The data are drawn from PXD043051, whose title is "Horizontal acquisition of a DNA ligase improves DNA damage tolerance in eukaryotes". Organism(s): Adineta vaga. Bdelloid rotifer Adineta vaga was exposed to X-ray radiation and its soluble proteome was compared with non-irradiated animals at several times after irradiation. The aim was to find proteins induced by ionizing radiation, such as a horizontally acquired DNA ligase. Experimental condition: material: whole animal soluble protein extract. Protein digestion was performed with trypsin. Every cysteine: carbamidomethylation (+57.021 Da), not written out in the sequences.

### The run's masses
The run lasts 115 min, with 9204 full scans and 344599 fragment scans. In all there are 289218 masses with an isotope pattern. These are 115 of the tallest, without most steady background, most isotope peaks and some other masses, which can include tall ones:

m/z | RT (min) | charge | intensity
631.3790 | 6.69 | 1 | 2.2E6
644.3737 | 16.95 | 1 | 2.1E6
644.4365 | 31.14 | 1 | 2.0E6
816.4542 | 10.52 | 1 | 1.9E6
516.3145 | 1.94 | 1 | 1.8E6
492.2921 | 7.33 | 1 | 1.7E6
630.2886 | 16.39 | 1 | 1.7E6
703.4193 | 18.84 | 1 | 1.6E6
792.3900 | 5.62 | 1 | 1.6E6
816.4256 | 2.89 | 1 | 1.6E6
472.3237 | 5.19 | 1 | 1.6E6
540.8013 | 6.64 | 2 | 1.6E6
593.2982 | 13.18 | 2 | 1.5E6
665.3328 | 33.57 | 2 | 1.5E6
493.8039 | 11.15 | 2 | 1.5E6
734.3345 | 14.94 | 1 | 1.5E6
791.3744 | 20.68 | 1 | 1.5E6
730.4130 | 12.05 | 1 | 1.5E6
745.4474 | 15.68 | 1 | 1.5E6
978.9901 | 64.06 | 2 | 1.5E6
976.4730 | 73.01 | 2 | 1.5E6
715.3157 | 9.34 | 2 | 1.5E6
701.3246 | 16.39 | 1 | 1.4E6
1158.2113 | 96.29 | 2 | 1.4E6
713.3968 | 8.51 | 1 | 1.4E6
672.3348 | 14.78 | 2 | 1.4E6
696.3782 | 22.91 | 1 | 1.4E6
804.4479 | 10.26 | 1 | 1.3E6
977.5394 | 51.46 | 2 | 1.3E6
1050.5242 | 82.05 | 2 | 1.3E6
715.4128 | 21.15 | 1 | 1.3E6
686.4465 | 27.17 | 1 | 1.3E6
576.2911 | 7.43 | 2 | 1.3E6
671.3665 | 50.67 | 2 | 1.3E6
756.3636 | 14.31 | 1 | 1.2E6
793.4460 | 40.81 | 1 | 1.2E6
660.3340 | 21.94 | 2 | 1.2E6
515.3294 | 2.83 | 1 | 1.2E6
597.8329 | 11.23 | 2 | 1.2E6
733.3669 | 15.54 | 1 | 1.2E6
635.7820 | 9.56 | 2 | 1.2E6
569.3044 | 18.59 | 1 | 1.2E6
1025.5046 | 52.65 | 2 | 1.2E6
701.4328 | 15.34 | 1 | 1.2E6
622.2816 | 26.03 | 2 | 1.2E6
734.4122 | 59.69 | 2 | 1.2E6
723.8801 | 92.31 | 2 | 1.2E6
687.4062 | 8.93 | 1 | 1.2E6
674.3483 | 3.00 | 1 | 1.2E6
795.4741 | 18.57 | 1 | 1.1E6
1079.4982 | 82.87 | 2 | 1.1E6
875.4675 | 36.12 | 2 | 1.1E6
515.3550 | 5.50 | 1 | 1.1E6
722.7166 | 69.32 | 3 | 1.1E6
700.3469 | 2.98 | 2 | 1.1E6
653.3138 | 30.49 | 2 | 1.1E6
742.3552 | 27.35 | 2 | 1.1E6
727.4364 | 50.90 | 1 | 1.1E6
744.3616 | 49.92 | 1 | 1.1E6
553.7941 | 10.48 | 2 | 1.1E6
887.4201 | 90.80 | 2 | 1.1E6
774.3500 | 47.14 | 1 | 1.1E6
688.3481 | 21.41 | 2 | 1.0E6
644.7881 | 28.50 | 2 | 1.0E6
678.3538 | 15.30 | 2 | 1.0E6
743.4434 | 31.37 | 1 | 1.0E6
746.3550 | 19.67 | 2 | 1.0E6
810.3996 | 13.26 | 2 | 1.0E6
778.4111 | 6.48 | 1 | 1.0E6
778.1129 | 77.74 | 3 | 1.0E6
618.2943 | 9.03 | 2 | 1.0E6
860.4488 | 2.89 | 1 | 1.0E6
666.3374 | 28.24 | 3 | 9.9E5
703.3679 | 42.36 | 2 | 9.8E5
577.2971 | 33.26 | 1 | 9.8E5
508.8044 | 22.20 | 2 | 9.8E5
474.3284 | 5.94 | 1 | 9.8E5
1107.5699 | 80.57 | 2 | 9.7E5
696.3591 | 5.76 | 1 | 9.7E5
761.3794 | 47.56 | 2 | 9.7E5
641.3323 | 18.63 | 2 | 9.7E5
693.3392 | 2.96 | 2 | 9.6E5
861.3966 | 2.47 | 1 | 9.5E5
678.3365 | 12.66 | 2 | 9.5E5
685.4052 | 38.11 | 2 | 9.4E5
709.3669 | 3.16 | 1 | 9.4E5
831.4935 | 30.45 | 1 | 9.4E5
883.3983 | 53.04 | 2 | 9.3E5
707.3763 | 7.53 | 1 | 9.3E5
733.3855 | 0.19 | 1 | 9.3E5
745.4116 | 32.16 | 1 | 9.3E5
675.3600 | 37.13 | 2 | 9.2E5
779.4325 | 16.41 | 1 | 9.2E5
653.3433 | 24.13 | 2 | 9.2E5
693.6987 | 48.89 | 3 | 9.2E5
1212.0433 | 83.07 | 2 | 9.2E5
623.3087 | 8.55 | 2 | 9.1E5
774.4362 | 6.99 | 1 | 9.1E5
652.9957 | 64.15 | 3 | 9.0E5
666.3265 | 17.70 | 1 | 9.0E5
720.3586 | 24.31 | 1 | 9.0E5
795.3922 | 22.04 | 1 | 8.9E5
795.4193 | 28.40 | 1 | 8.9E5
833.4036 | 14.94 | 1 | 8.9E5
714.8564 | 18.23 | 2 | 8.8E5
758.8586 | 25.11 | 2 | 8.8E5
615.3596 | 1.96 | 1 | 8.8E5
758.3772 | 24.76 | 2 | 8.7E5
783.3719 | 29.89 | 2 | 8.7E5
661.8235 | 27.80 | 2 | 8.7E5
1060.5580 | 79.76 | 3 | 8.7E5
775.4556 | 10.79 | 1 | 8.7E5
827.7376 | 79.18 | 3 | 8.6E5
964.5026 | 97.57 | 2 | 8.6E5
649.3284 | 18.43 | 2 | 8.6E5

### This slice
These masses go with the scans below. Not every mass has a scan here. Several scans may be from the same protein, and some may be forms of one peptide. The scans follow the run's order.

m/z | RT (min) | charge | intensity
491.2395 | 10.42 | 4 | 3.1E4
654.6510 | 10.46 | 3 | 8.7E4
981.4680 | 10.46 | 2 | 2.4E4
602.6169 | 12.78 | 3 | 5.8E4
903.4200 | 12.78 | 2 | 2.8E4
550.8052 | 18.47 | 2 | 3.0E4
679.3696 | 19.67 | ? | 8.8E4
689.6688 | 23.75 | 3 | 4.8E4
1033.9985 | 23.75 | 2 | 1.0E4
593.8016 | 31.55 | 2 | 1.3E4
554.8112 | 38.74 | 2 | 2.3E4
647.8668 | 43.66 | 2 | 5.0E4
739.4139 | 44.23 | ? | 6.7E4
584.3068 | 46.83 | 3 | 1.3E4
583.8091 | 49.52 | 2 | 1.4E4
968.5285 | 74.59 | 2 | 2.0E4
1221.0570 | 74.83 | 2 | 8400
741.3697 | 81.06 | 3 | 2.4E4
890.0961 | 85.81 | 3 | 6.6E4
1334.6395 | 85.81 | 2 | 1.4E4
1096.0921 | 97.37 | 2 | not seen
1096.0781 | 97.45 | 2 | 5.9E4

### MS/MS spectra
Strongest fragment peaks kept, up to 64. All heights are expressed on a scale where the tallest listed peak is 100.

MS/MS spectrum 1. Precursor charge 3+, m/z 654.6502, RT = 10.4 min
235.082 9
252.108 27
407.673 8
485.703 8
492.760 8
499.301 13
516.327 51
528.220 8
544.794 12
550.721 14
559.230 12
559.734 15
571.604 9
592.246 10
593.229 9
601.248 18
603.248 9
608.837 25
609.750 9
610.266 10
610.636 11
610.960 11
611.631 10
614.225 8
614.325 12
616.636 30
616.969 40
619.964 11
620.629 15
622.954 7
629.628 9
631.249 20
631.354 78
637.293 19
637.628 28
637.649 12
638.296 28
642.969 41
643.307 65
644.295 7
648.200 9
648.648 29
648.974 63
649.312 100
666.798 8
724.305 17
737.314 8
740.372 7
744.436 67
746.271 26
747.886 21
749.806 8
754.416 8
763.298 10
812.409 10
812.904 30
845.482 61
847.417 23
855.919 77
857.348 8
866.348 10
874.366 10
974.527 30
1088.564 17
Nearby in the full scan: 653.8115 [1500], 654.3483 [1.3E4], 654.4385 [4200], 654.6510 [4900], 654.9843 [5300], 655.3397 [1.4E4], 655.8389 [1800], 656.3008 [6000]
Possible peptides:
* NHSEYDKNETIDNVKR (confidence 99%)
Source protein: a variant or close relative of E1 ubiquitin-activating enzyme (EDS130_LOCUS28895, A0A815BJM5, Adineta ricciae)
Peak assignments: 235.08 b2-NH3; 252.11 b2; 485.70 b8-H2O^2; 499.30 y4-NH3; 516.33 y4; 544.79 y9^2; 550.72 b9-NH3^2; 559.23 b9^2; 559.73 b9^2 M+1; 601.25 b10-NH3^2; 603.25 a5; 608.84 y10^2; 609.75 b10^2; 614.23 b5-NH3; 614.33 y5-NH3; 616.64 y15^3; 616.97 y15^3 M+1; 631.25 b5; 631.35 y5; 648.65 prec-H2O^3; 648.97 prec-NH3^3; 649.31 prec-NH3^3 M+1; 744.44 y6; 746.27 b6; 747.89 y12^2; 812.41 y13^2; 845.48 y7; 847.42 y14-NH3^2; 855.92 y14^2; 857.35 b7-NH3; 874.37 b7; 974.53 y8; 1088.56 y9

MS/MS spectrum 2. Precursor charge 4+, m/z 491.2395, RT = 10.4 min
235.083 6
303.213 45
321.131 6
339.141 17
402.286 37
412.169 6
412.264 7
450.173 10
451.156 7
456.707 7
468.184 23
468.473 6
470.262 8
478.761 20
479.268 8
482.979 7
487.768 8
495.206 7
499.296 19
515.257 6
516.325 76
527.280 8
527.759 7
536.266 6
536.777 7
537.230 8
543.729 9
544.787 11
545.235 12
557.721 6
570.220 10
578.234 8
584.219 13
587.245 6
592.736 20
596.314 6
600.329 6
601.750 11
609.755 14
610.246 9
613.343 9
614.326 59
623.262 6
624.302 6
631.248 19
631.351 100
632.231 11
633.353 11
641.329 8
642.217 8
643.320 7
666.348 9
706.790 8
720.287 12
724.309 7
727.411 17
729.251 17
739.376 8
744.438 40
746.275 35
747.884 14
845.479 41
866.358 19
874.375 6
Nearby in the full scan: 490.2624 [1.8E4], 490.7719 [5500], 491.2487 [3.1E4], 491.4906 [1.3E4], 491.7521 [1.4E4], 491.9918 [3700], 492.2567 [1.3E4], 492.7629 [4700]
The same neutral mass as scan 1, in a different charge state and at about the same time. Recurring here: that scan's b7, b10^2, y4, y5, y6, y7, y9^2 and y12^2.
Possible peptides:
* NHSEYDKNETIDNVKR (confidence 99%)
Source protein: a variant or close relative of E1 ubiquitin-activating enzyme (EDS130_LOCUS28895, A0A815BJM5, Adineta ricciae)
Peak assignments: 235.08 b2-NH3; 303.21 y2; 321.13 b3-H2O; 339.14 b3; 402.29 y3; 450.17 b4-H2O; 451.16 b4-NH3; 468.18 b4; 478.76 y8-H2O^2; 487.77 y8^2; 499.30 y4-NH3; 516.33 y4; 544.79 y9^2; 600.33 y10-NH3^2; 609.76 b10^2; 613.34 y5-H2O; 614.33 y5-NH3; 631.25 b5; 631.35 y5; 666.35 y11^2; 727.41 y6-NH3; 729.25 b6-NH3; 739.38 y12-NH3^2; 744.44 y6; 746.28 b6; 747.88 y12^2; 845.48 y7; 874.38 b7

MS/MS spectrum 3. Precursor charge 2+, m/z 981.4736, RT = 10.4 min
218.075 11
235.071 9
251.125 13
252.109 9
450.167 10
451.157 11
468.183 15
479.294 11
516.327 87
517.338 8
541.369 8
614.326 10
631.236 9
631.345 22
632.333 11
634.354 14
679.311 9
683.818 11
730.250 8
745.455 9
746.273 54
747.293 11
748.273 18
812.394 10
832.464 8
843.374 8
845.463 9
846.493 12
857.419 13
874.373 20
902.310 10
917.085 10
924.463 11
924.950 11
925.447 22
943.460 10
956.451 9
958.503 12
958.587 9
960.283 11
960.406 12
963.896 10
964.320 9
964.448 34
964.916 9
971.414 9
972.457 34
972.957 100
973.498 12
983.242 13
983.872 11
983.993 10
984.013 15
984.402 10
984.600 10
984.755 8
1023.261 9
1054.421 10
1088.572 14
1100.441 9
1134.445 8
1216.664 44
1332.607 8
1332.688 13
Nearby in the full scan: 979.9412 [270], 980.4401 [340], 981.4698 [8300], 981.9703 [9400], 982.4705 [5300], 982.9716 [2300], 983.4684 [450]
Same neutral mass as scan 2, at another charge and at about the same time. Recurring here: that scan's b4, b5, b6, b7, y4 and y5.
Possible peptides:
* NHSEYDKNETIDNVKR (confidence 99%)
Source protein: a variant or close relative of E1 ubiquitin-activating enzyme (EDS130_LOCUS28895, A0A815BJM5, Adineta ricciae)
Peak assignments: 252.11 b2; 450.17 b4-H2O; 451.16 b4-NH3; 468.18 b4; 516.33 y4; 614.33 y5-NH3; 631.24 b5; 631.35 y5; 746.27 b6; 812.39 y13^2; 874.37 b7; 924.46 y15^2; 972.46 prec-H2O^2; 972.96 prec-NH3^2; 1088.57 y9; 1100.44 b9-NH3; 1216.66 y10

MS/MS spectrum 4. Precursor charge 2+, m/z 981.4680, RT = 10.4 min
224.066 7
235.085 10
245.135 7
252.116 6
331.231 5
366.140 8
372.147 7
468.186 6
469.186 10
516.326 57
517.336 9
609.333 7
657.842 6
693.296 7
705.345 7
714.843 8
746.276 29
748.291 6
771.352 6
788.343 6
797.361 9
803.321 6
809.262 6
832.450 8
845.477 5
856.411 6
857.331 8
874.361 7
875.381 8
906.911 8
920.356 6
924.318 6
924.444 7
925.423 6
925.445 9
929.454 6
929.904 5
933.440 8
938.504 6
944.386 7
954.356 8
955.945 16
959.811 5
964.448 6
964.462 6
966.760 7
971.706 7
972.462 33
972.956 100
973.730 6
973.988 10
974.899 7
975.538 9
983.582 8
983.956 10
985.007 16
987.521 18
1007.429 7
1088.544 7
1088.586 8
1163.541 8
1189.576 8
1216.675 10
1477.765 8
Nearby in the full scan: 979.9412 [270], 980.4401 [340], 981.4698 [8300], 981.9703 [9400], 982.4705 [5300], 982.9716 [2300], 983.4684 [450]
The same neutral mass as scan 1, in a different charge state and at about the same time. The peaks in common include scan 1's b6, b7, y4, y7 and y9.
Possible peptides:
* NHSEYDKNETIDNVKR (confidence 90%)
Source protein: a variant or close relative of E1 ubiquitin-activating enzyme (EDS130_LOCUS28895, A0A815BJM5, Adineta ricciae)
Peak assignments: 235.09 b2-NH3; 468.19 b4; 516.33 y4; 657.84 y11-NH3^2; 746.28 b6; 845.48 y7; 857.33 b7-NH3; 874.36 b7; 924.44 y15^2; 972.46 prec-H2O^2; 972.96 prec-NH3^2; 1088.59 y9; 1216.68 y10

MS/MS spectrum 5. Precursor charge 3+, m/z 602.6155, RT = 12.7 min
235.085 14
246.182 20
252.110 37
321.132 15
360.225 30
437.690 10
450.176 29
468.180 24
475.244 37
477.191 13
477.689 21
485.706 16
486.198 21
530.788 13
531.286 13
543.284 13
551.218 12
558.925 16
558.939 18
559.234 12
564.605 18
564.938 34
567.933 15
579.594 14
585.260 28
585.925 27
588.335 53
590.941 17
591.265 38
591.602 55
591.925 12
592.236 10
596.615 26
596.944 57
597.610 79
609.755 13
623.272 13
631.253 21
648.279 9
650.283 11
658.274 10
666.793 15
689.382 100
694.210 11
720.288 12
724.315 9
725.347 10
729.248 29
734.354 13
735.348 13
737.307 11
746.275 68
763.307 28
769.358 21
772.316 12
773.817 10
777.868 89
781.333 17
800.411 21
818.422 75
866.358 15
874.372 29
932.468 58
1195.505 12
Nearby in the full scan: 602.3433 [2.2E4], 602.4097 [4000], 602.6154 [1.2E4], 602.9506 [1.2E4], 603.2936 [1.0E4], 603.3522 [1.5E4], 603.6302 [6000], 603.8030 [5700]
Against scan 4, this peptide measures about 156.10 Da lighter. Shared peaks include scan 4's b4, b6 and b7. Moved by the same mass: that scan's y4 to 360.23 (y3 here), y7 to 689.38 (y6 here), y9 to 932.47 (y8 here).
Possible peptides:
* NHSEYDKNETIDNVK (confidence 99%)
Source protein: a variant or close relative of E1 ubiquitin-activating enzyme (EDS130_LOCUS28895, A0A815BJM5, Adineta ricciae)
Peak assignments: 235.09 b2-NH3; 246.18 y2; 252.11 b2; 321.13 b3-H2O; 360.23 y3; 437.69 b7^2; 450.18 b4-H2O; 468.18 b4; 485.71 b8-H2O^2; 486.20 b8-NH3^2; 530.79 y9^2; 531.29 y9^2 M+1; 559.23 b9^2; 564.61 y14^3; 564.94 y14^3 M+1; 588.34 y5; 596.62 prec-H2O^3; 596.94 prec-NH3^3; 609.76 b10^2; 631.25 b5; 689.38 y6; 725.35 y12-H2O^2; 729.25 b6-NH3; 734.35 y12^2; 746.28 b6; 769.36 y13-NH3^2; 772.32 b13-NH3^2; 777.87 y13^2; 800.41 y7-H2O; 818.42 y7; 874.37 b7; 932.47 y8

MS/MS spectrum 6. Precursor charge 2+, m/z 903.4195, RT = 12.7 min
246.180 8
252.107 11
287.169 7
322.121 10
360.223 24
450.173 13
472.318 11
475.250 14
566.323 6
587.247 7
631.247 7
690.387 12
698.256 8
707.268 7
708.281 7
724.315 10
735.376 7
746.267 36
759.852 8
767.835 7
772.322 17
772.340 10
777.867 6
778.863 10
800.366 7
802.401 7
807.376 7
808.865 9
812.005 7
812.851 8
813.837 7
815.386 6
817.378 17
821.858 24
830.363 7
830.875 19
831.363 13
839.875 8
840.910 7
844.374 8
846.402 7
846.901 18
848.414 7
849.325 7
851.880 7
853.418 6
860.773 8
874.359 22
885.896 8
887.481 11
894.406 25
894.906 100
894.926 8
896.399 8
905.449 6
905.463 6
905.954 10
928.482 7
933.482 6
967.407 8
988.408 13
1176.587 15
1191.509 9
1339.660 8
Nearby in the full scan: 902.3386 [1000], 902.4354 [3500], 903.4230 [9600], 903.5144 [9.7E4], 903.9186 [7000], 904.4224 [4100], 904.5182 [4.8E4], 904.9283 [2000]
Same neutral mass as scan 5, at another charge and at about the same time. Shared peaks include scan 5's b2, b5, b6, b7, y2, y3 and y13^2.
Possible peptides:
* NHSEYDKNETIDNVK (confidence 99%)
Source protein: a variant or close relative of E1 ubiquitin-activating enzyme (EDS130_LOCUS28895, A0A815BJM5, Adineta ricciae)
Peak assignments: 246.18 y2; 252.11 b2; 360.22 y3; 450.17 b4-H2O; 475.25 y4; 631.25 b5; 746.27 b6; 772.32 b13-NH3^2; 777.87 y13^2; 821.86 b14-NH3^2; 830.36 b14^2; 846.40 y14^2; 874.36 b7; 894.41 prec-H2O^2; 894.91 prec-NH3^2; 988.41 b8

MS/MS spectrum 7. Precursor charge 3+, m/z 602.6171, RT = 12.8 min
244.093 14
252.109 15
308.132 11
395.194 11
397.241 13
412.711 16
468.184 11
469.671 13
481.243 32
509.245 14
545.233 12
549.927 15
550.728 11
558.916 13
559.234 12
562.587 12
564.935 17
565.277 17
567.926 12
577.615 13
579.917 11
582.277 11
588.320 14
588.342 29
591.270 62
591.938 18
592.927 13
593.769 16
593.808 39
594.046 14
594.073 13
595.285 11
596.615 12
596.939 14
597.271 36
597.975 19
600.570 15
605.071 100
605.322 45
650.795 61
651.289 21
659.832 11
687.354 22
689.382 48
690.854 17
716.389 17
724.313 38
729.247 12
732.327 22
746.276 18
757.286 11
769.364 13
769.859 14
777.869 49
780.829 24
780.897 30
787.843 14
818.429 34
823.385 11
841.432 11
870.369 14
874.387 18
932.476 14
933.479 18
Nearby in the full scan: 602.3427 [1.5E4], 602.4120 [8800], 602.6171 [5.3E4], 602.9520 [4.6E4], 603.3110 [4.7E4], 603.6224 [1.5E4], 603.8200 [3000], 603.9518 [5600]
Same precursor as scan 5 and at about the same time. Shared peaks include that scan's b4, b6, b9^2, y5, y6, y7, y8 and y13^2.
Possible peptides:
* NHSEYDKNETIDNVK (confidence 99%)
Source protein: a variant or close relative of E1 ubiquitin-activating enzyme (EDS130_LOCUS28895, A0A815BJM5, Adineta ricciae)
Peak assignments: 252.11 b2; 468.18 b4; 550.73 b9-NH3^2; 559.23 b9^2; 588.34 y5; 596.62 prec-H2O^3; 596.94 prec-NH3^3; 689.38 y6; 729.25 b6-NH3; 746.28 b6; 769.36 y13-NH3^2; 769.86 y13-NH3^2 M+1; 777.87 y13^2; 780.83 b13^2; 818.43 y7; 932.48 y8

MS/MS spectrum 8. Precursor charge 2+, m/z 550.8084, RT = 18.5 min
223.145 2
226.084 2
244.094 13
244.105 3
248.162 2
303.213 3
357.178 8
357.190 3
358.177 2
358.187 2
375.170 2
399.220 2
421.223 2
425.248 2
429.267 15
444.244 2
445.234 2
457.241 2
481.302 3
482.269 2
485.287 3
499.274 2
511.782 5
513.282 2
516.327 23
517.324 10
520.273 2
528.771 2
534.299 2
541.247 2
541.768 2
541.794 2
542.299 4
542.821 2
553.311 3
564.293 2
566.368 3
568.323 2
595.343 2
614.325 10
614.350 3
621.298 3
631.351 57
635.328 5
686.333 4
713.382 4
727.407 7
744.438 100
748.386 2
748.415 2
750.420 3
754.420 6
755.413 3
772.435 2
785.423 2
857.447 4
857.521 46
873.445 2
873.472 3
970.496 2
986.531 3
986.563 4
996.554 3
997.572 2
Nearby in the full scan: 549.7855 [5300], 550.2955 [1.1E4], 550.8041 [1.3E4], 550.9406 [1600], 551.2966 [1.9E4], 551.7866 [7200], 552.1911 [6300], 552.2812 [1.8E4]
Possible peptides:
* NEIIDNVKR (confidence 95%)
Source protein: a variant or close relative of E1 ubiquitin-activating enzyme (EDS130_LOCUS28895, A0A815BJM5, Adineta ricciae)
Peak assignments: 226.08 b2-H2O; 244.09 b2; 303.21 y2; 357.18 b3; 429.27 y7^2; 457.24 DNVK internal; 516.33 y4; 541.79 prec-H2O^2; 542.30 prec-NH3^2; 614.33 y5-NH3; 631.35 y5; 727.41 y6-NH3; 744.44 y6; 857.52 y7; 986.56 y8

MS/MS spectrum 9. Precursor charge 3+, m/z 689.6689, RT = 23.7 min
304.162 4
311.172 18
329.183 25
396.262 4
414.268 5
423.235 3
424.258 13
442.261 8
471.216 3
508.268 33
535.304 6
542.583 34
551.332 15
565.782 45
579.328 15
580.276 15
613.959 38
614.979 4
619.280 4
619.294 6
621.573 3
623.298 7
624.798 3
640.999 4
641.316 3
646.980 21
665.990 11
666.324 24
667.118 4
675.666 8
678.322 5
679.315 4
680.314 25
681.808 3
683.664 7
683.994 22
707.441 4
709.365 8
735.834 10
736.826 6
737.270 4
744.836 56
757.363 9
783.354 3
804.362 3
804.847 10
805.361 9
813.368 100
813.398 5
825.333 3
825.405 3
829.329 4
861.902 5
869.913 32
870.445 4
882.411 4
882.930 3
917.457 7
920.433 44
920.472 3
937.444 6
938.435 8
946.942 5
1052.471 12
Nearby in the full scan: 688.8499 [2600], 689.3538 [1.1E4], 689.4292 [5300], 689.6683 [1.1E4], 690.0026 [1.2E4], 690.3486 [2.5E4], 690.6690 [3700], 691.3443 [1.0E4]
Possible peptides:
* AGVTIHENDEQLRADNER (confidence 99%)
Source protein: a variant or close relative of E1 ubiquitin-activating enzyme (EDS130_LOCUS28895, A0A815BJM5, Adineta ricciae)
Peak assignments: 304.16 y2; 311.17 b4-H2O; 329.18 b4; 414.27 a5; 424.26 b5-H2O; 442.26 b5; 551.33 a6; 565.78 y9^2; 579.33 b6; 613.96 y15^3; 623.30 y10^2; 646.98 y16^3; 665.99 y17^3; 666.32 y17^3 M+1; 680.31 y11^2; 683.66 prec-H2O^3; 683.99 prec-NH3^3; 735.83 y12-H2O^2; 744.84 y12^2; 804.36 y13-H2O^2; 804.85 y13-NH3^2; 813.37 y13^2; 825.41 b15^2; 869.91 y14^2; 882.41 b16^2; 920.43 y15^2; 937.44 b9; 938.44 b17-NH3^2; 946.94 b17^2

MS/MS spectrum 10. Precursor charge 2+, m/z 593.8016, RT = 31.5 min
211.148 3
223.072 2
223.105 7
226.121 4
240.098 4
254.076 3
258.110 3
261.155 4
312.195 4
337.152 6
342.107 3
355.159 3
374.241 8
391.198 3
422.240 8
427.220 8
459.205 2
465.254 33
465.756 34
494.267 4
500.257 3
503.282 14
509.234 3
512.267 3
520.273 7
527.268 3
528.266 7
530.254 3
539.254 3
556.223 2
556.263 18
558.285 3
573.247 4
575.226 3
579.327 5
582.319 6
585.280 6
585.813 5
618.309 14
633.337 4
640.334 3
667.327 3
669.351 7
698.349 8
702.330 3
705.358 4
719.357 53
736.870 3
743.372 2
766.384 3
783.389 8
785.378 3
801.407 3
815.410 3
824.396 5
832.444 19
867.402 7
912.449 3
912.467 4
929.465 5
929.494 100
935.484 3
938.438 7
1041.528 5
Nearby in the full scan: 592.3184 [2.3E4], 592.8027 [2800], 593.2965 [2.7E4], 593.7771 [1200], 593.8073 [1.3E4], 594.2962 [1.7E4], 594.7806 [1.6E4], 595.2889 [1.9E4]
Possible peptides:
* EQPLTDELNK (confidence 99%)
Source protein: a variant or close relative of E1 ubiquitin-activating enzyme (EDS130_LOCUS28895, A0A815BJM5, Adineta ricciae)
Peak assignments: 226.12 QP internal; 240.10 b2-H2O; 258.11 b2; 261.16 y2; 337.15 b3-H2O; 355.16 b3; 374.24 y3; 427.22 PLTD internal; 459.21 LTDE internal; 465.25 y8^2; 465.76 y8^2 M+1; 503.28 y4; 520.27 y9-H2O^2; 556.26 PLTDE internal; 585.28 prec-NH3^2; 618.31 y5; 702.33 y6-NH3; 719.36 y6; 815.41 y7-NH3; 832.44 y7; 912.47 y8-NH3; 929.49 y8

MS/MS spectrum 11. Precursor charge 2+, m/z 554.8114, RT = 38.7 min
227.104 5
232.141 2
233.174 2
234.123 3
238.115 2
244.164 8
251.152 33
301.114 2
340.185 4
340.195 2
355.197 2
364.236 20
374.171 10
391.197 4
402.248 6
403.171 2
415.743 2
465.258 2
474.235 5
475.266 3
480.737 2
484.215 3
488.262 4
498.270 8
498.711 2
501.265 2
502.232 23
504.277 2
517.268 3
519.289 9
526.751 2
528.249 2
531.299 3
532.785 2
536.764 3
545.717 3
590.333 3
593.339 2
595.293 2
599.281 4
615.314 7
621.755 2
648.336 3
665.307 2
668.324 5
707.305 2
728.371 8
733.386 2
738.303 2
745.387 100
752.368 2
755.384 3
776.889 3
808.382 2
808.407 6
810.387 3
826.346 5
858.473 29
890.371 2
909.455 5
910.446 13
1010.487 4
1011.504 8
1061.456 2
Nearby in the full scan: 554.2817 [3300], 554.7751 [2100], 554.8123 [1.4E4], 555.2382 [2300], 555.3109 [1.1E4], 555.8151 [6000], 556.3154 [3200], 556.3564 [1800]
Possible peptides:
* IHIPEFQPK (confidence 99%)
Source protein: a variant or close relative of E1 ubiquitin-activating enzyme (EDS130_LOCUS28895, A0A815BJM5, Adineta ricciae)
Peak assignments: 227.10 PE internal; 244.16 y2; 251.15 b2; 340.19 IPE internal; 355.20 y3-NH3; 364.24 b3; 374.17 PEF internal; 498.27 y8^2; 502.23 PEFQ internal; 519.29 y4; 590.33 b5; 599.28 PEFQP internal; 648.34 y5; 728.37 y6-NH3; 745.39 y6; 858.47 y7

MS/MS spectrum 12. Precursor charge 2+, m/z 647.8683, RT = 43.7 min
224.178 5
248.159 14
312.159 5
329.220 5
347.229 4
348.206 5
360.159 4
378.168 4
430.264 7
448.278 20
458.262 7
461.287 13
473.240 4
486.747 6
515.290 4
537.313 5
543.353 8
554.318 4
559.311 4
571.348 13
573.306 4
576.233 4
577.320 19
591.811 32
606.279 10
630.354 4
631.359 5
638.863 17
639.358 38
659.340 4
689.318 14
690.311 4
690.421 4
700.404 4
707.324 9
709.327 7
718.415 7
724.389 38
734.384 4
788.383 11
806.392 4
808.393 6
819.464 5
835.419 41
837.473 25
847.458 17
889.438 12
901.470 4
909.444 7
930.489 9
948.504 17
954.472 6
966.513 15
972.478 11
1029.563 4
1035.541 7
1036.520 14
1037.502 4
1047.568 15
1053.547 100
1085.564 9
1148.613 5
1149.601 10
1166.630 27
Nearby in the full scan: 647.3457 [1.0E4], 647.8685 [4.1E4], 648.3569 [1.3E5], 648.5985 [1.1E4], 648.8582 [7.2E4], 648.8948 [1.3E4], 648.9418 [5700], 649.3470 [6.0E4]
Possible peptides:
* KISELFETVTK (confidence 99%)
Source protein: a variant or close relative of E1 ubiquitin-activating enzyme (EDS130_LOCUS28895, A0A815BJM5, Adineta ricciae)
Peak assignments: 224.18 b2-H2O; 248.16 y2; 329.22 b3; 347.23 y3; 378.17 FET internal; 430.26 y4-H2O; 448.28 y4; 458.26 b4; 515.29 b9-H2O^2; 543.35 a5; 554.32 b5-NH3; 559.31 y5-H2O; 571.35 b5; 577.32 y5; 638.86 prec-H2O^2; 639.36 prec-NH3^2; 690.42 a6; 700.40 b6-H2O; 718.42 b6; 724.39 y6; 819.46 y7-H2O; 837.47 y7; 847.46 b7; 930.49 b8-H2O; 948.50 b8; 966.51 y8; 1029.56 b9-H2O; 1035.54 y9-H2O; 1036.52 y9-NH3; 1047.57 b9; 1053.55 y9; 1148.61 b10; 1149.60 y10-NH3; 1166.63 y10
Probably mixed in: IPIHPSDEFLK, 2+, precursor 648.36. Ions: 461.29 b4; 835.42 y7; 889.44 b8; 972.48 y8; 1085.56 y9

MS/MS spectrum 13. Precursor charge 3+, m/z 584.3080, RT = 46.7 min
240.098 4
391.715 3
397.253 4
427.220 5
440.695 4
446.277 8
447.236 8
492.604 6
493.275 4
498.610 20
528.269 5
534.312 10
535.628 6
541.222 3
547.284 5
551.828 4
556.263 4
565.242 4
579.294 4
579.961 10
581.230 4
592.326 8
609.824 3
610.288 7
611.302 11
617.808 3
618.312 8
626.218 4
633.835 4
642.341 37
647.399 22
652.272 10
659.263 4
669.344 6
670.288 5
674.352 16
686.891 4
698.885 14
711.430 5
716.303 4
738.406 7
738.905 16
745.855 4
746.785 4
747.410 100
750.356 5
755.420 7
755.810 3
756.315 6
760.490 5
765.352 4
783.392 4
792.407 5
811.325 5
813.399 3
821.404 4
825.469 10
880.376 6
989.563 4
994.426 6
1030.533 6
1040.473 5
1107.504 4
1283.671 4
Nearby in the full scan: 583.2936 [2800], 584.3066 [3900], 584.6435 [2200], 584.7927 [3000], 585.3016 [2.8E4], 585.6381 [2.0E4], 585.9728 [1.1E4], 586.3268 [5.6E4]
Relative to scan 10, the neutral mass is about 564.31 Da heavier. Moved by the same mass, divided by the ion's charge: scan 10's y2 to 825.47 (y6 here), y6 to 1283.67 (y10 here), y8^2 to 747.41 (y12^2 here).
Possible peptides:
* EQPLTDELNKHWIK (confidence 99%)
Source protein: a variant or close relative of E1 ubiquitin-activating enzyme (EDS130_LOCUS28895, A0A815BJM5, Adineta ricciae)
Peak assignments: 240.10 b2-H2O; 427.22 PLTD internal; 446.28 y3; 498.61 y12^3; 534.31 y8^2; 556.26 PLTDE internal; 633.84 y10-NH3^2; 642.34 y10^2; 669.34 PLTDEL internal; 698.89 y11^2; 711.43 y5; 738.41 y12-H2O^2; 738.91 y12-NH3^2; 747.41 y12^2; 825.47 y6; 1283.67 y10

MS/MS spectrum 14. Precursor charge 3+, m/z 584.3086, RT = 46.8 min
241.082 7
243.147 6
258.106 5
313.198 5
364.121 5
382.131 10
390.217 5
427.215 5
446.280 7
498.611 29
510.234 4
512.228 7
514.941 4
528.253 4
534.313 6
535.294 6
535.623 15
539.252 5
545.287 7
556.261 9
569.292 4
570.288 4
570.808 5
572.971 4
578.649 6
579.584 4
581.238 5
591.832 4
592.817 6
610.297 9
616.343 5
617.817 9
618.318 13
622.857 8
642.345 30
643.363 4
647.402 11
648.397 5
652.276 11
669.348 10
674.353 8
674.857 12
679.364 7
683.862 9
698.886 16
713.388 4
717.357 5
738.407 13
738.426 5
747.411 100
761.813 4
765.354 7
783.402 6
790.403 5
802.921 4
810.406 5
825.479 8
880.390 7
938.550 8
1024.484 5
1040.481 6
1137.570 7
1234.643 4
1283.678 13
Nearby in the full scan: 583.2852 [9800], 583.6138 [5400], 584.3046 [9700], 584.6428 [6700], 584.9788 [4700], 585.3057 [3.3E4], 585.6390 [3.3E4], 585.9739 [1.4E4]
The same precursor as scan 13 and at about the same time. Shared peaks include scan 13's y3, y6, y8^2, y10, y10^2, y11^2, y12^2 and y12^3.
Possible peptides:
* EQPLTDELNKHWIK (confidence 99%)
Source protein: a variant or close relative of E1 ubiquitin-activating enzyme (EDS130_LOCUS28895, A0A815BJM5, Adineta ricciae)
Peak assignments: 241.08 b2-NH3; 258.11 b2; 446.28 y3; 498.61 y12^3; 534.31 y8^2; 556.26 PLTDE internal; 569.29 b5; 642.35 y10^2; 669.35 PLTDEL internal; 698.89 y11^2; 738.41 y12-H2O^2; 747.41 y12^2; 802.92 b13^2; 825.48 y6; 938.55 y7; 1040.48 b9; 1283.68 y10

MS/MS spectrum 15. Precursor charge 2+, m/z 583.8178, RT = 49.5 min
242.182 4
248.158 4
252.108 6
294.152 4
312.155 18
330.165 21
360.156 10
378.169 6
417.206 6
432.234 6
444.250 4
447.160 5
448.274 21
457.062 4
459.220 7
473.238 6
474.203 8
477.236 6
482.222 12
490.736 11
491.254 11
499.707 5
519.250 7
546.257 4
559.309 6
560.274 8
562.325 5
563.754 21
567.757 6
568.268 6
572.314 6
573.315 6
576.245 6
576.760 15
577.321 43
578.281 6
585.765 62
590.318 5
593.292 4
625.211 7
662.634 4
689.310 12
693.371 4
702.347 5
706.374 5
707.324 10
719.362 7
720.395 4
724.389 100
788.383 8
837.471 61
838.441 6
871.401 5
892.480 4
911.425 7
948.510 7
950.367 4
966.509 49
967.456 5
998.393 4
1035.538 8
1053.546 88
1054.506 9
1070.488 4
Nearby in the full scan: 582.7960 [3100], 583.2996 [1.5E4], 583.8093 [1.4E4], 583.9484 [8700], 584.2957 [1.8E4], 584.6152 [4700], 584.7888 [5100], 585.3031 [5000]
Against scan 12, this peptide measures about 128.10 Da lighter. Shared peaks include that scan's y2, y4, y5, y6, y7, y8 and y9. Shifted by that mass: that scan's b4 to 330.17 (b3 here), b6 to 590.32 (b5 here), b7 to 719.36 (b6 here).
Possible peptides:
* ISELFETVTK (confidence 99%)
Source protein: a variant or close relative of E1 ubiquitin-activating enzyme (EDS130_LOCUS28895, A0A815BJM5, Adineta ricciae)
Peak assignments: 248.16 y2; 312.16 b3-H2O; 330.17 b3; 448.27 y4; 477.24 SELF internal; 559.31 y5-H2O; 562.33 a5; 572.31 b5-H2O; 577.32 y5; 590.32 b5; 706.37 y6-H2O; 719.36 b6; 724.39 y6; 837.47 y7; 948.51 y8-H2O; 966.51 y8; 1035.54 y9-H2O; 1053.55 y9

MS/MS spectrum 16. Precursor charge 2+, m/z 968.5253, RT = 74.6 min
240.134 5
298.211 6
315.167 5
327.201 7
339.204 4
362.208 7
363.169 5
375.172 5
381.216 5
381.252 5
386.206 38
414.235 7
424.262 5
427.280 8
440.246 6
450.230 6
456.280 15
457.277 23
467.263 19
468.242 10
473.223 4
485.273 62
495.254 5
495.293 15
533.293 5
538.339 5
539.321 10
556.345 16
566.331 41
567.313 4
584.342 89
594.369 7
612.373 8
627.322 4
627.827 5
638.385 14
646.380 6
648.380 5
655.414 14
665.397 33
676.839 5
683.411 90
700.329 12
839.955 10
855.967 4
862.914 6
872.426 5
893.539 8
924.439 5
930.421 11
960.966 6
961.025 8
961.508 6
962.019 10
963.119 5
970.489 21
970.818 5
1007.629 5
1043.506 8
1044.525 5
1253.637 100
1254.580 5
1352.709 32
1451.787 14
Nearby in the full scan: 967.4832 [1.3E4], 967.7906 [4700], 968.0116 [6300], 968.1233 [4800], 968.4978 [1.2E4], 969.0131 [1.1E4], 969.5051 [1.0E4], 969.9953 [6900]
Possible peptides:
* ASVQVVVPLLSE[Methyl]SYSSTR (confidence 90%)
Source protein: a variant or close relative of E1 ubiquitin-activating enzyme (EDS130_LOCUS28895, A0A815BJM5, Adineta ricciae)
Peak assignments: 240.13 b3-H2O; 298.21 VVV internal; 315.17 SVQ internal; 327.20 VQV internal; 386.21 b4; 414.24 SVQV internal; 450.23 y4; 457.28 a5; 467.26 b5-H2O; 468.24 b5-NH3; 485.27 b5; 556.35 a6; 566.33 b6-H2O; 567.31 b6-NH3; 584.34 b6; 627.32 y11^2; 627.83 y11^2 M+1; 655.41 a7; 665.40 b7-H2O; 683.41 b7; 700.33 y6; 839.96 y15^2; 893.54 b9; 930.42 y8; 1043.51 y9; 1253.64 y11; 1352.71 y12; 1451.79 y13

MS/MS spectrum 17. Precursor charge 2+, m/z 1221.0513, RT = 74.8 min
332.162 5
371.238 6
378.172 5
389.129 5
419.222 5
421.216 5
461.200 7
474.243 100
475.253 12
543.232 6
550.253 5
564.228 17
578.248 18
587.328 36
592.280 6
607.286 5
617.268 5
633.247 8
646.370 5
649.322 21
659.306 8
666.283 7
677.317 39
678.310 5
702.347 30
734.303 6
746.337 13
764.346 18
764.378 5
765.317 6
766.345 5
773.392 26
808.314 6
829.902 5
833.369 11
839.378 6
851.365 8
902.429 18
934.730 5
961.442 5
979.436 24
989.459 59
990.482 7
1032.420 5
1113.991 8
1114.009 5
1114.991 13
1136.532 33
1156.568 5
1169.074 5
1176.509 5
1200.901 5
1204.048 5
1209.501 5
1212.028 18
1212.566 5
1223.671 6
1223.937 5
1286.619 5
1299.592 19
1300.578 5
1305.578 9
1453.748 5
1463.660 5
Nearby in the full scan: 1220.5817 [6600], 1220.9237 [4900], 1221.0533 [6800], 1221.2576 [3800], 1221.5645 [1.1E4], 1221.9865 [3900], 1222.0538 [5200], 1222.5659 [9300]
Possible peptides:
* VDYADLSSQYYFSEADIGQNR (confidence 99%)
Source protein: a variant or close relative of E1 ubiquitin-activating enzyme (EDS130_LOCUS28895, A0A815BJM5, Adineta ricciae)
Peak assignments: 378.17 b3; 474.24 y4; 564.23 b5; 587.33 y5; 649.32 a6; 659.31 b6-H2O; 677.32 b6; 702.35 y6; 746.34 b7-H2O; 764.35 b7; 773.39 y7; 833.37 b8-H2O; 839.38 y14^2; 851.37 b8; 902.43 y8; 961.44 b9-H2O; 979.44 b9; 989.46 y9; 1114.01 y19^2; 1136.53 y10; 1212.03 prec-H2O^2; 1299.59 y11; 1305.58 b11

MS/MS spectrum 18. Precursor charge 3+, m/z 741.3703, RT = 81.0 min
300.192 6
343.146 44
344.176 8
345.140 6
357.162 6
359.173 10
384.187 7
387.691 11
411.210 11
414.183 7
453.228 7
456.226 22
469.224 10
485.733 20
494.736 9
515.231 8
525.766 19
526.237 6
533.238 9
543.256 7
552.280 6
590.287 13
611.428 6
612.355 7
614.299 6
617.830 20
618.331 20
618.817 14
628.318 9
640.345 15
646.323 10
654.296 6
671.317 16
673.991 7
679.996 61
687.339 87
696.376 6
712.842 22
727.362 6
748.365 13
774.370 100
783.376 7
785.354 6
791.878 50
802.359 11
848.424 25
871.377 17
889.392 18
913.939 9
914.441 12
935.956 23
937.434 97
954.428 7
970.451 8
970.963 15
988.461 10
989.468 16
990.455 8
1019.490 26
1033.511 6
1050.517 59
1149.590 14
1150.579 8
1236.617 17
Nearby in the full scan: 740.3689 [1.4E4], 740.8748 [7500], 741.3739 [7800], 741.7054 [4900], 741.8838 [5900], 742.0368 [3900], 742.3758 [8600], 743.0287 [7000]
Possible peptides:
* LAPNMISAGMSVIYSPHFMR (confidence 99%)
Source protein: a variant or close relative of E1 ubiquitin-activating enzyme (EDS130_LOCUS28895, A0A815BJM5, Adineta ricciae)
Peak assignments: 300.19 SVI internal; 343.15 PNM internal; 344.18 y5^2; 359.17 NMI internal; 387.69 y6^2; 414.18 APNM internal; 453.23 y3; 456.23 PNMI internal; 469.22 y7^2; 525.77 y8^2; 543.26 PNMIS internal; 590.29 y4; 612.36 a6; 614.30 PNMISA internal; 618.82 y10^2; 640.35 b6; 680.00 y18^3; 687.34 y5; 712.84 y12^2; 748.37 y13^2; 774.37 y6; 783.38 y14-NH3^2; 791.88 y14^2; 848.42 y15^2; 913.94 y16^2; 914.44 y16^2 M+1; 937.43 y7; 970.96 y17^2; 1019.49 y18^2; 1050.52 y8; 1149.59 y9; 1236.62 y10

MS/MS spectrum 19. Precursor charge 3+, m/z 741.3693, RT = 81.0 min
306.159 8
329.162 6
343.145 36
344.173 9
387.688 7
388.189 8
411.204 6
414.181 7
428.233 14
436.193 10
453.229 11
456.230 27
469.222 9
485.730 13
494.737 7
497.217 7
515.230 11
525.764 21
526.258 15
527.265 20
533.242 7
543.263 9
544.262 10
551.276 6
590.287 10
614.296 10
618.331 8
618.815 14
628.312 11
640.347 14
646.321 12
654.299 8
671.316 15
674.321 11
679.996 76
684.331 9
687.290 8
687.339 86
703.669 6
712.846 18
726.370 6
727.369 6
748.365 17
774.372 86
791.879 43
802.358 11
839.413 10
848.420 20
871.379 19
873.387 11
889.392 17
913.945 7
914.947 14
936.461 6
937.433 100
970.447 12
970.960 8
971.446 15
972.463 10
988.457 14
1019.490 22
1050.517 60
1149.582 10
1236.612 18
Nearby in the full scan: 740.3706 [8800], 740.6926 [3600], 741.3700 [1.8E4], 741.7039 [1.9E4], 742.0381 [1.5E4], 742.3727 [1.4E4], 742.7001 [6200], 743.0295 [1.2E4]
Same precursor as scan 18 and at about the same time. Shared peaks include scan 18's y12^2, y13^2, y14^2, y15^2, y16^2, y17^2, y18^2 and y18^3.
Possible peptides:
* LAPNMISAGMSVIYSPHFMR (confidence 99%)
Source protein: a variant or close relative of E1 ubiquitin-activating enzyme (EDS130_LOCUS28895, A0A815BJM5, Adineta ricciae)
Peak assignments: 306.16 y2; 343.15 PNM internal; 344.17 y5^2; 387.69 y6^2; 414.18 APNM internal; 436.19 y3-NH3; 453.23 y3; 456.23 PNMI internal; 469.22 y7^2; 525.76 y8^2; 527.27 b5; 543.26 PNMIS internal; 590.29 y4; 614.30 PNMISA internal; 618.82 y10^2; 640.35 b6; 680.00 y18^3; 684.33 y11^2; 687.34 y5; 703.67 y19^3; 712.85 y12^2; 727.37 b7; 748.37 y13^2; 774.37 y6; 791.88 y14^2; 839.41 y15-H2O^2; 848.42 y15^2; 913.95 y16^2; 937.43 y7; 970.96 y17^2; 1019.49 y18^2; 1050.52 y8; 1149.58 y9; 1236.61 y10

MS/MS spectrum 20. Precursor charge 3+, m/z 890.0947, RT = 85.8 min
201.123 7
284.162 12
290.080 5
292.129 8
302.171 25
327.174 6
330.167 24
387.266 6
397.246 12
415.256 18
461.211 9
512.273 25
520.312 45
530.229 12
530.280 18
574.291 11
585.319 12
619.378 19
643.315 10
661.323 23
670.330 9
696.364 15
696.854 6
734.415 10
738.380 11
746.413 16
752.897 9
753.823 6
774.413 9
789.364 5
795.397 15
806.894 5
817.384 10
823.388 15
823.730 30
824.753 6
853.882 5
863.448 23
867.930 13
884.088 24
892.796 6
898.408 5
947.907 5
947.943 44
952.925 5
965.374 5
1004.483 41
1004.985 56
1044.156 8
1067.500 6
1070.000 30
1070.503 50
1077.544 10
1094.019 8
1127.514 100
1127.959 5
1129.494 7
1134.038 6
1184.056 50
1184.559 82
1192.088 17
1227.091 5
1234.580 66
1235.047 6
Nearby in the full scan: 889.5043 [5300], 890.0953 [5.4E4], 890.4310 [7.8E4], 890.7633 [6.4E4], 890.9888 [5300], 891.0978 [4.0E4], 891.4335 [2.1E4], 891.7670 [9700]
Possible peptides:
* SLTLDMLCEDLEGNDVEDVPYIK (confidence 90%)
Source protein: a variant or close relative of E1 ubiquitin-activating enzyme (EDS130_LOCUS28895, A0A815BJM5, Adineta ricciae)
Peak assignments: 201.12 b2; 284.16 b3-H2O; 290.08 CE internal; 302.17 b3; 330.17 TLD internal; 397.25 b4-H2O; 415.26 b4; 461.21 TLDM internal; 512.27 b5-H2O; 520.31 y4; 530.28 b5; 619.38 y5; 643.32 b6-H2O; 661.32 b6; 734.42 y6; 746.41 a7; 774.41 b7; 863.45 y7; 884.09 prec-H2O^3; 947.91 y16^2; 1004.48 y17^2; 1004.99 y17^2 M+1; 1070.00 y18^2; 1070.50 y18^2 M+1; 1077.54 y9; 1127.51 y19^2; 1184.06 y20^2; 1184.56 y20^2 M+1; 1234.58 y21^2

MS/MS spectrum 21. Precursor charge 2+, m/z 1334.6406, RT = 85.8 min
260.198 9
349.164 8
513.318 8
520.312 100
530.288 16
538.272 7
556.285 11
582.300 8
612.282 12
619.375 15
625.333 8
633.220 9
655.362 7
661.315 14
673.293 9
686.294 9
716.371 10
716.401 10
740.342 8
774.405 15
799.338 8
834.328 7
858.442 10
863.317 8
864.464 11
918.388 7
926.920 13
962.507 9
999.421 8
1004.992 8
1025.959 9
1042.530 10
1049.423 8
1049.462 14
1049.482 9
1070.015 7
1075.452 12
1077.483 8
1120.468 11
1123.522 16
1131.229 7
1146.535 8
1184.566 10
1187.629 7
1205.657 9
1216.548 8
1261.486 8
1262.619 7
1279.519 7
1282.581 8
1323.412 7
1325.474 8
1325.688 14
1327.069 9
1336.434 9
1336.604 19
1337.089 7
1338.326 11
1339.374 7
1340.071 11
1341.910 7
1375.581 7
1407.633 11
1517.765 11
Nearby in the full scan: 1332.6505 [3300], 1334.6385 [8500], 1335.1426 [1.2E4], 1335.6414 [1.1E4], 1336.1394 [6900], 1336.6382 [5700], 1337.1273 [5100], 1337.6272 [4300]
Same neutral mass as scan 20, at another charge and at about the same time. The peaks in common include scan 20's b5, b6, b7, y4 and y5.
Possible peptides:
* SLTLDMLCEDLEGNDVEDVPYIK (confidence 90%)
Source protein: a variant or close relative of E1 ubiquitin-activating enzyme (EDS130_LOCUS28895, A0A815BJM5, Adineta ricciae)
Peak assignments: 260.20 y2; 520.31 y4; 530.29 b5; 619.38 y5; 661.32 b6; 716.40 y6-H2O; 774.41 b7; 962.51 y8; 1282.58 y22-NH3^2

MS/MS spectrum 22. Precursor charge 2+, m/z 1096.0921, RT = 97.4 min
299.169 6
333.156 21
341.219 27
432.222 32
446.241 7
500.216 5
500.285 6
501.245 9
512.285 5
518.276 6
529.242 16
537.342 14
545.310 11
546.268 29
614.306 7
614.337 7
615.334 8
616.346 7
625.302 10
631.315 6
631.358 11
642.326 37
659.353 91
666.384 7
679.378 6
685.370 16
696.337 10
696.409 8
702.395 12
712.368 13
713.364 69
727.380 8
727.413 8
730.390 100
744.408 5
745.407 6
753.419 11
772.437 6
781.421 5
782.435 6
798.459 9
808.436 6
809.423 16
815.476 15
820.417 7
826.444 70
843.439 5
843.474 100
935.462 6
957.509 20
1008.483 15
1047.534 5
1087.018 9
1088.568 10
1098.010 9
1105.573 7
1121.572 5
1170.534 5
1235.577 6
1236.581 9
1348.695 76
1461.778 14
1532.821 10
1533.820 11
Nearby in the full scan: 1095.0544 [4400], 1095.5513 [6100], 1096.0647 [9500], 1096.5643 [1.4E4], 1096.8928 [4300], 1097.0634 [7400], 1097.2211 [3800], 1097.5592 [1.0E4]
Possible peptides:
* NAFVNLALPFFGFSEPVPPK (confidence 99%)
Source protein: a variant or close relative of E1 ubiquitin-activating enzyme (EDS130_LOCUS28895, A0A815BJM5, Adineta ricciae)
Peak assignments: 299.17 NLA internal; 333.16 b3; 341.22 y3; 432.22 b4; 518.28 a5; 529.24 b5-NH3; 537.34 y5; 546.27 b5; 631.36 a6; 642.33 b6-NH3; 659.35 b6; 666.38 y6; 702.40 a7; 713.36 b7-NH3; 730.39 b7; 753.42 y7; 815.48 a8; 826.44 b8-NH3; 843.47 b8; 957.51 y9; 1348.70 y12; 1461.78 y13; 1532.82 y14; 1533.82 y14 M+1

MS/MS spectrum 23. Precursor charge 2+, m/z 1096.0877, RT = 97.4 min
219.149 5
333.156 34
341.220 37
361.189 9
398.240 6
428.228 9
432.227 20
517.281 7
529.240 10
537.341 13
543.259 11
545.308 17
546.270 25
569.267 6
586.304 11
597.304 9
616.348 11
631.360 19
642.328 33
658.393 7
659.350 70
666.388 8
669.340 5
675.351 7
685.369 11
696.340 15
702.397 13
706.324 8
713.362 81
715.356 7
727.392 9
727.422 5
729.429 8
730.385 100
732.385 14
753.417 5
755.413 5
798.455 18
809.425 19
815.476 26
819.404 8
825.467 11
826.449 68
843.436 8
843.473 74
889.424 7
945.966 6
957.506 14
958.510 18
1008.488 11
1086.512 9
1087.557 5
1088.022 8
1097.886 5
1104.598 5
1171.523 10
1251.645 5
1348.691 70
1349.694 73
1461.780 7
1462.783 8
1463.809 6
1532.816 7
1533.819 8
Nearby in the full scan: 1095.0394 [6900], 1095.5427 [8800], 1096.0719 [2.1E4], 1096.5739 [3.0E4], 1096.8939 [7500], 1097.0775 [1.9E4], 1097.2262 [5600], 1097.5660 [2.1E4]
The same precursor as scan 22 and at about the same time. Shared peaks include scan 22's y3, y5, y6, y7, y9, y12, y13 and y14.
Possible peptides:
* NAFVNLALPFFGFSEPVPPK (confidence 99%)
Source protein: a variant or close relative of E1 ubiquitin-activating enzyme (EDS130_LOCUS28895, A0A815BJM5, Adineta ricciae)
Peak assignments: 333.16 b3; 341.22 y3; 361.19 FVN internal; 398.24 VNLA internal; 432.23 b4; 529.24 b5-NH3; 537.34 y5; 546.27 b5; 631.36 a6; 642.33 b6-NH3; 659.35 b6; 666.39 y6; 702.40 a7; 713.36 b7-NH3; 730.39 b7; 753.42 y7; 815.48 a8; 825.47 b8-H2O; 826.45 b8-NH3; 843.47 b8; 957.51 y9; 1251.65 y11; 1348.69 y12; 1349.69 y12 M+1; 1461.78 y13; 1462.78 y13 M+1; 1532.82 y14; 1533.82 y14 M+1

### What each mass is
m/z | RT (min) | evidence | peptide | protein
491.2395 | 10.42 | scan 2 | NHSEYDKNETIDNVKR | a variant or close relative of E1 ubiquitin-activating enzyme (A0A815BJM5)
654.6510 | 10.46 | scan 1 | NHSEYDKNETIDNVKR | a variant or close relative of E1 ubiquitin-activating enzyme (A0A815BJM5)
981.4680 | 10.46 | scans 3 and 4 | NHSEYDKNETIDNVKR | a variant or close relative of E1 ubiquitin-activating enzyme (A0A815BJM5)
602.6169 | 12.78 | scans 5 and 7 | NHSEYDKNETIDNVK | a variant or close relative of E1 ubiquitin-activating enzyme (A0A815BJM5)
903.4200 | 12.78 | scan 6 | NHSEYDKNETIDNVK | a variant or close relative of E1 ubiquitin-activating enzyme (A0A815BJM5)
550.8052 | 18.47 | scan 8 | NEIIDNVKR | a variant or close relative of E1 ubiquitin-activating enzyme (A0A815BJM5)
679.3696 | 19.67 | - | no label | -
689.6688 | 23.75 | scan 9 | AGVTIHENDEQLRADNER | a variant or close relative of E1 ubiquitin-activating enzyme (A0A815BJM5)
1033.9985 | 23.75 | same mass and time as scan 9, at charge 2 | AGVTIHENDEQLRADNER | a variant or close relative of E1 ubiquitin-activating enzyme (A0A815BJM5)
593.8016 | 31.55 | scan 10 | EQPLTDELNK | a variant or close relative of E1 ubiquitin-activating enzyme (A0A815BJM5)
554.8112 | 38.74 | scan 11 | IHIPEFQPK | a variant or close relative of E1 ubiquitin-activating enzyme (A0A815BJM5)
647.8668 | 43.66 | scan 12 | KISELFETVTK | a variant or close relative of E1 ubiquitin-activating enzyme (A0A815BJM5)
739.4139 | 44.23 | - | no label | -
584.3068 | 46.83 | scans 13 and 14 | EQPLTDELNKHWIK | a variant or close relative of E1 ubiquitin-activating enzyme (A0A815BJM5)
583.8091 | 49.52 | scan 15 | ISELFETVTK | a variant or close relative of E1 ubiquitin-activating enzyme (A0A815BJM5)
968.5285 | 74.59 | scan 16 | ASVQVVVPLLSE[Methyl]SYSSTR | a variant or close relative of E1 ubiquitin-activating enzyme (A0A815BJM5)
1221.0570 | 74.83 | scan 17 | VDYADLSSQYYFSEADIGQNR | a variant or close relative of E1 ubiquitin-activating enzyme (A0A815BJM5)
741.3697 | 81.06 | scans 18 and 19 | LAPNMISAGMSVIYSPHFMR | a variant or close relative of E1 ubiquitin-activating enzyme (A0A815BJM5)
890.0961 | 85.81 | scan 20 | SLTLDMLCEDLEGNDVEDVPYIK | a variant or close relative of E1 ubiquitin-activating enzyme (A0A815BJM5)
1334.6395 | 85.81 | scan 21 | SLTLDMLCEDLEGNDVEDVPYIK | a variant or close relative of E1 ubiquitin-activating enzyme (A0A815BJM5)
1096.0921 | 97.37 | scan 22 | NAFVNLALPFFGFSEPVPPK | a variant or close relative of E1 ubiquitin-activating enzyme (A0A815BJM5)
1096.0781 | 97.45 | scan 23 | NAFVNLALPFFGFSEPVPPK | a variant or close relative of E1 ubiquitin-activating enzyme (A0A815BJM5)

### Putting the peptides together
- Scans 1, 2, 3, 4, 5, 6, 7, 8, 9, 10, 11, 12, 13, 14, 15, 16, 17, 18, 19, 20, 21, 22 and 23: 14 peptides of E1 ubiquitin-activating enzyme (EDS130_LOCUS28895, A0A815BJM5, Adineta ricciae) or of its close relatives.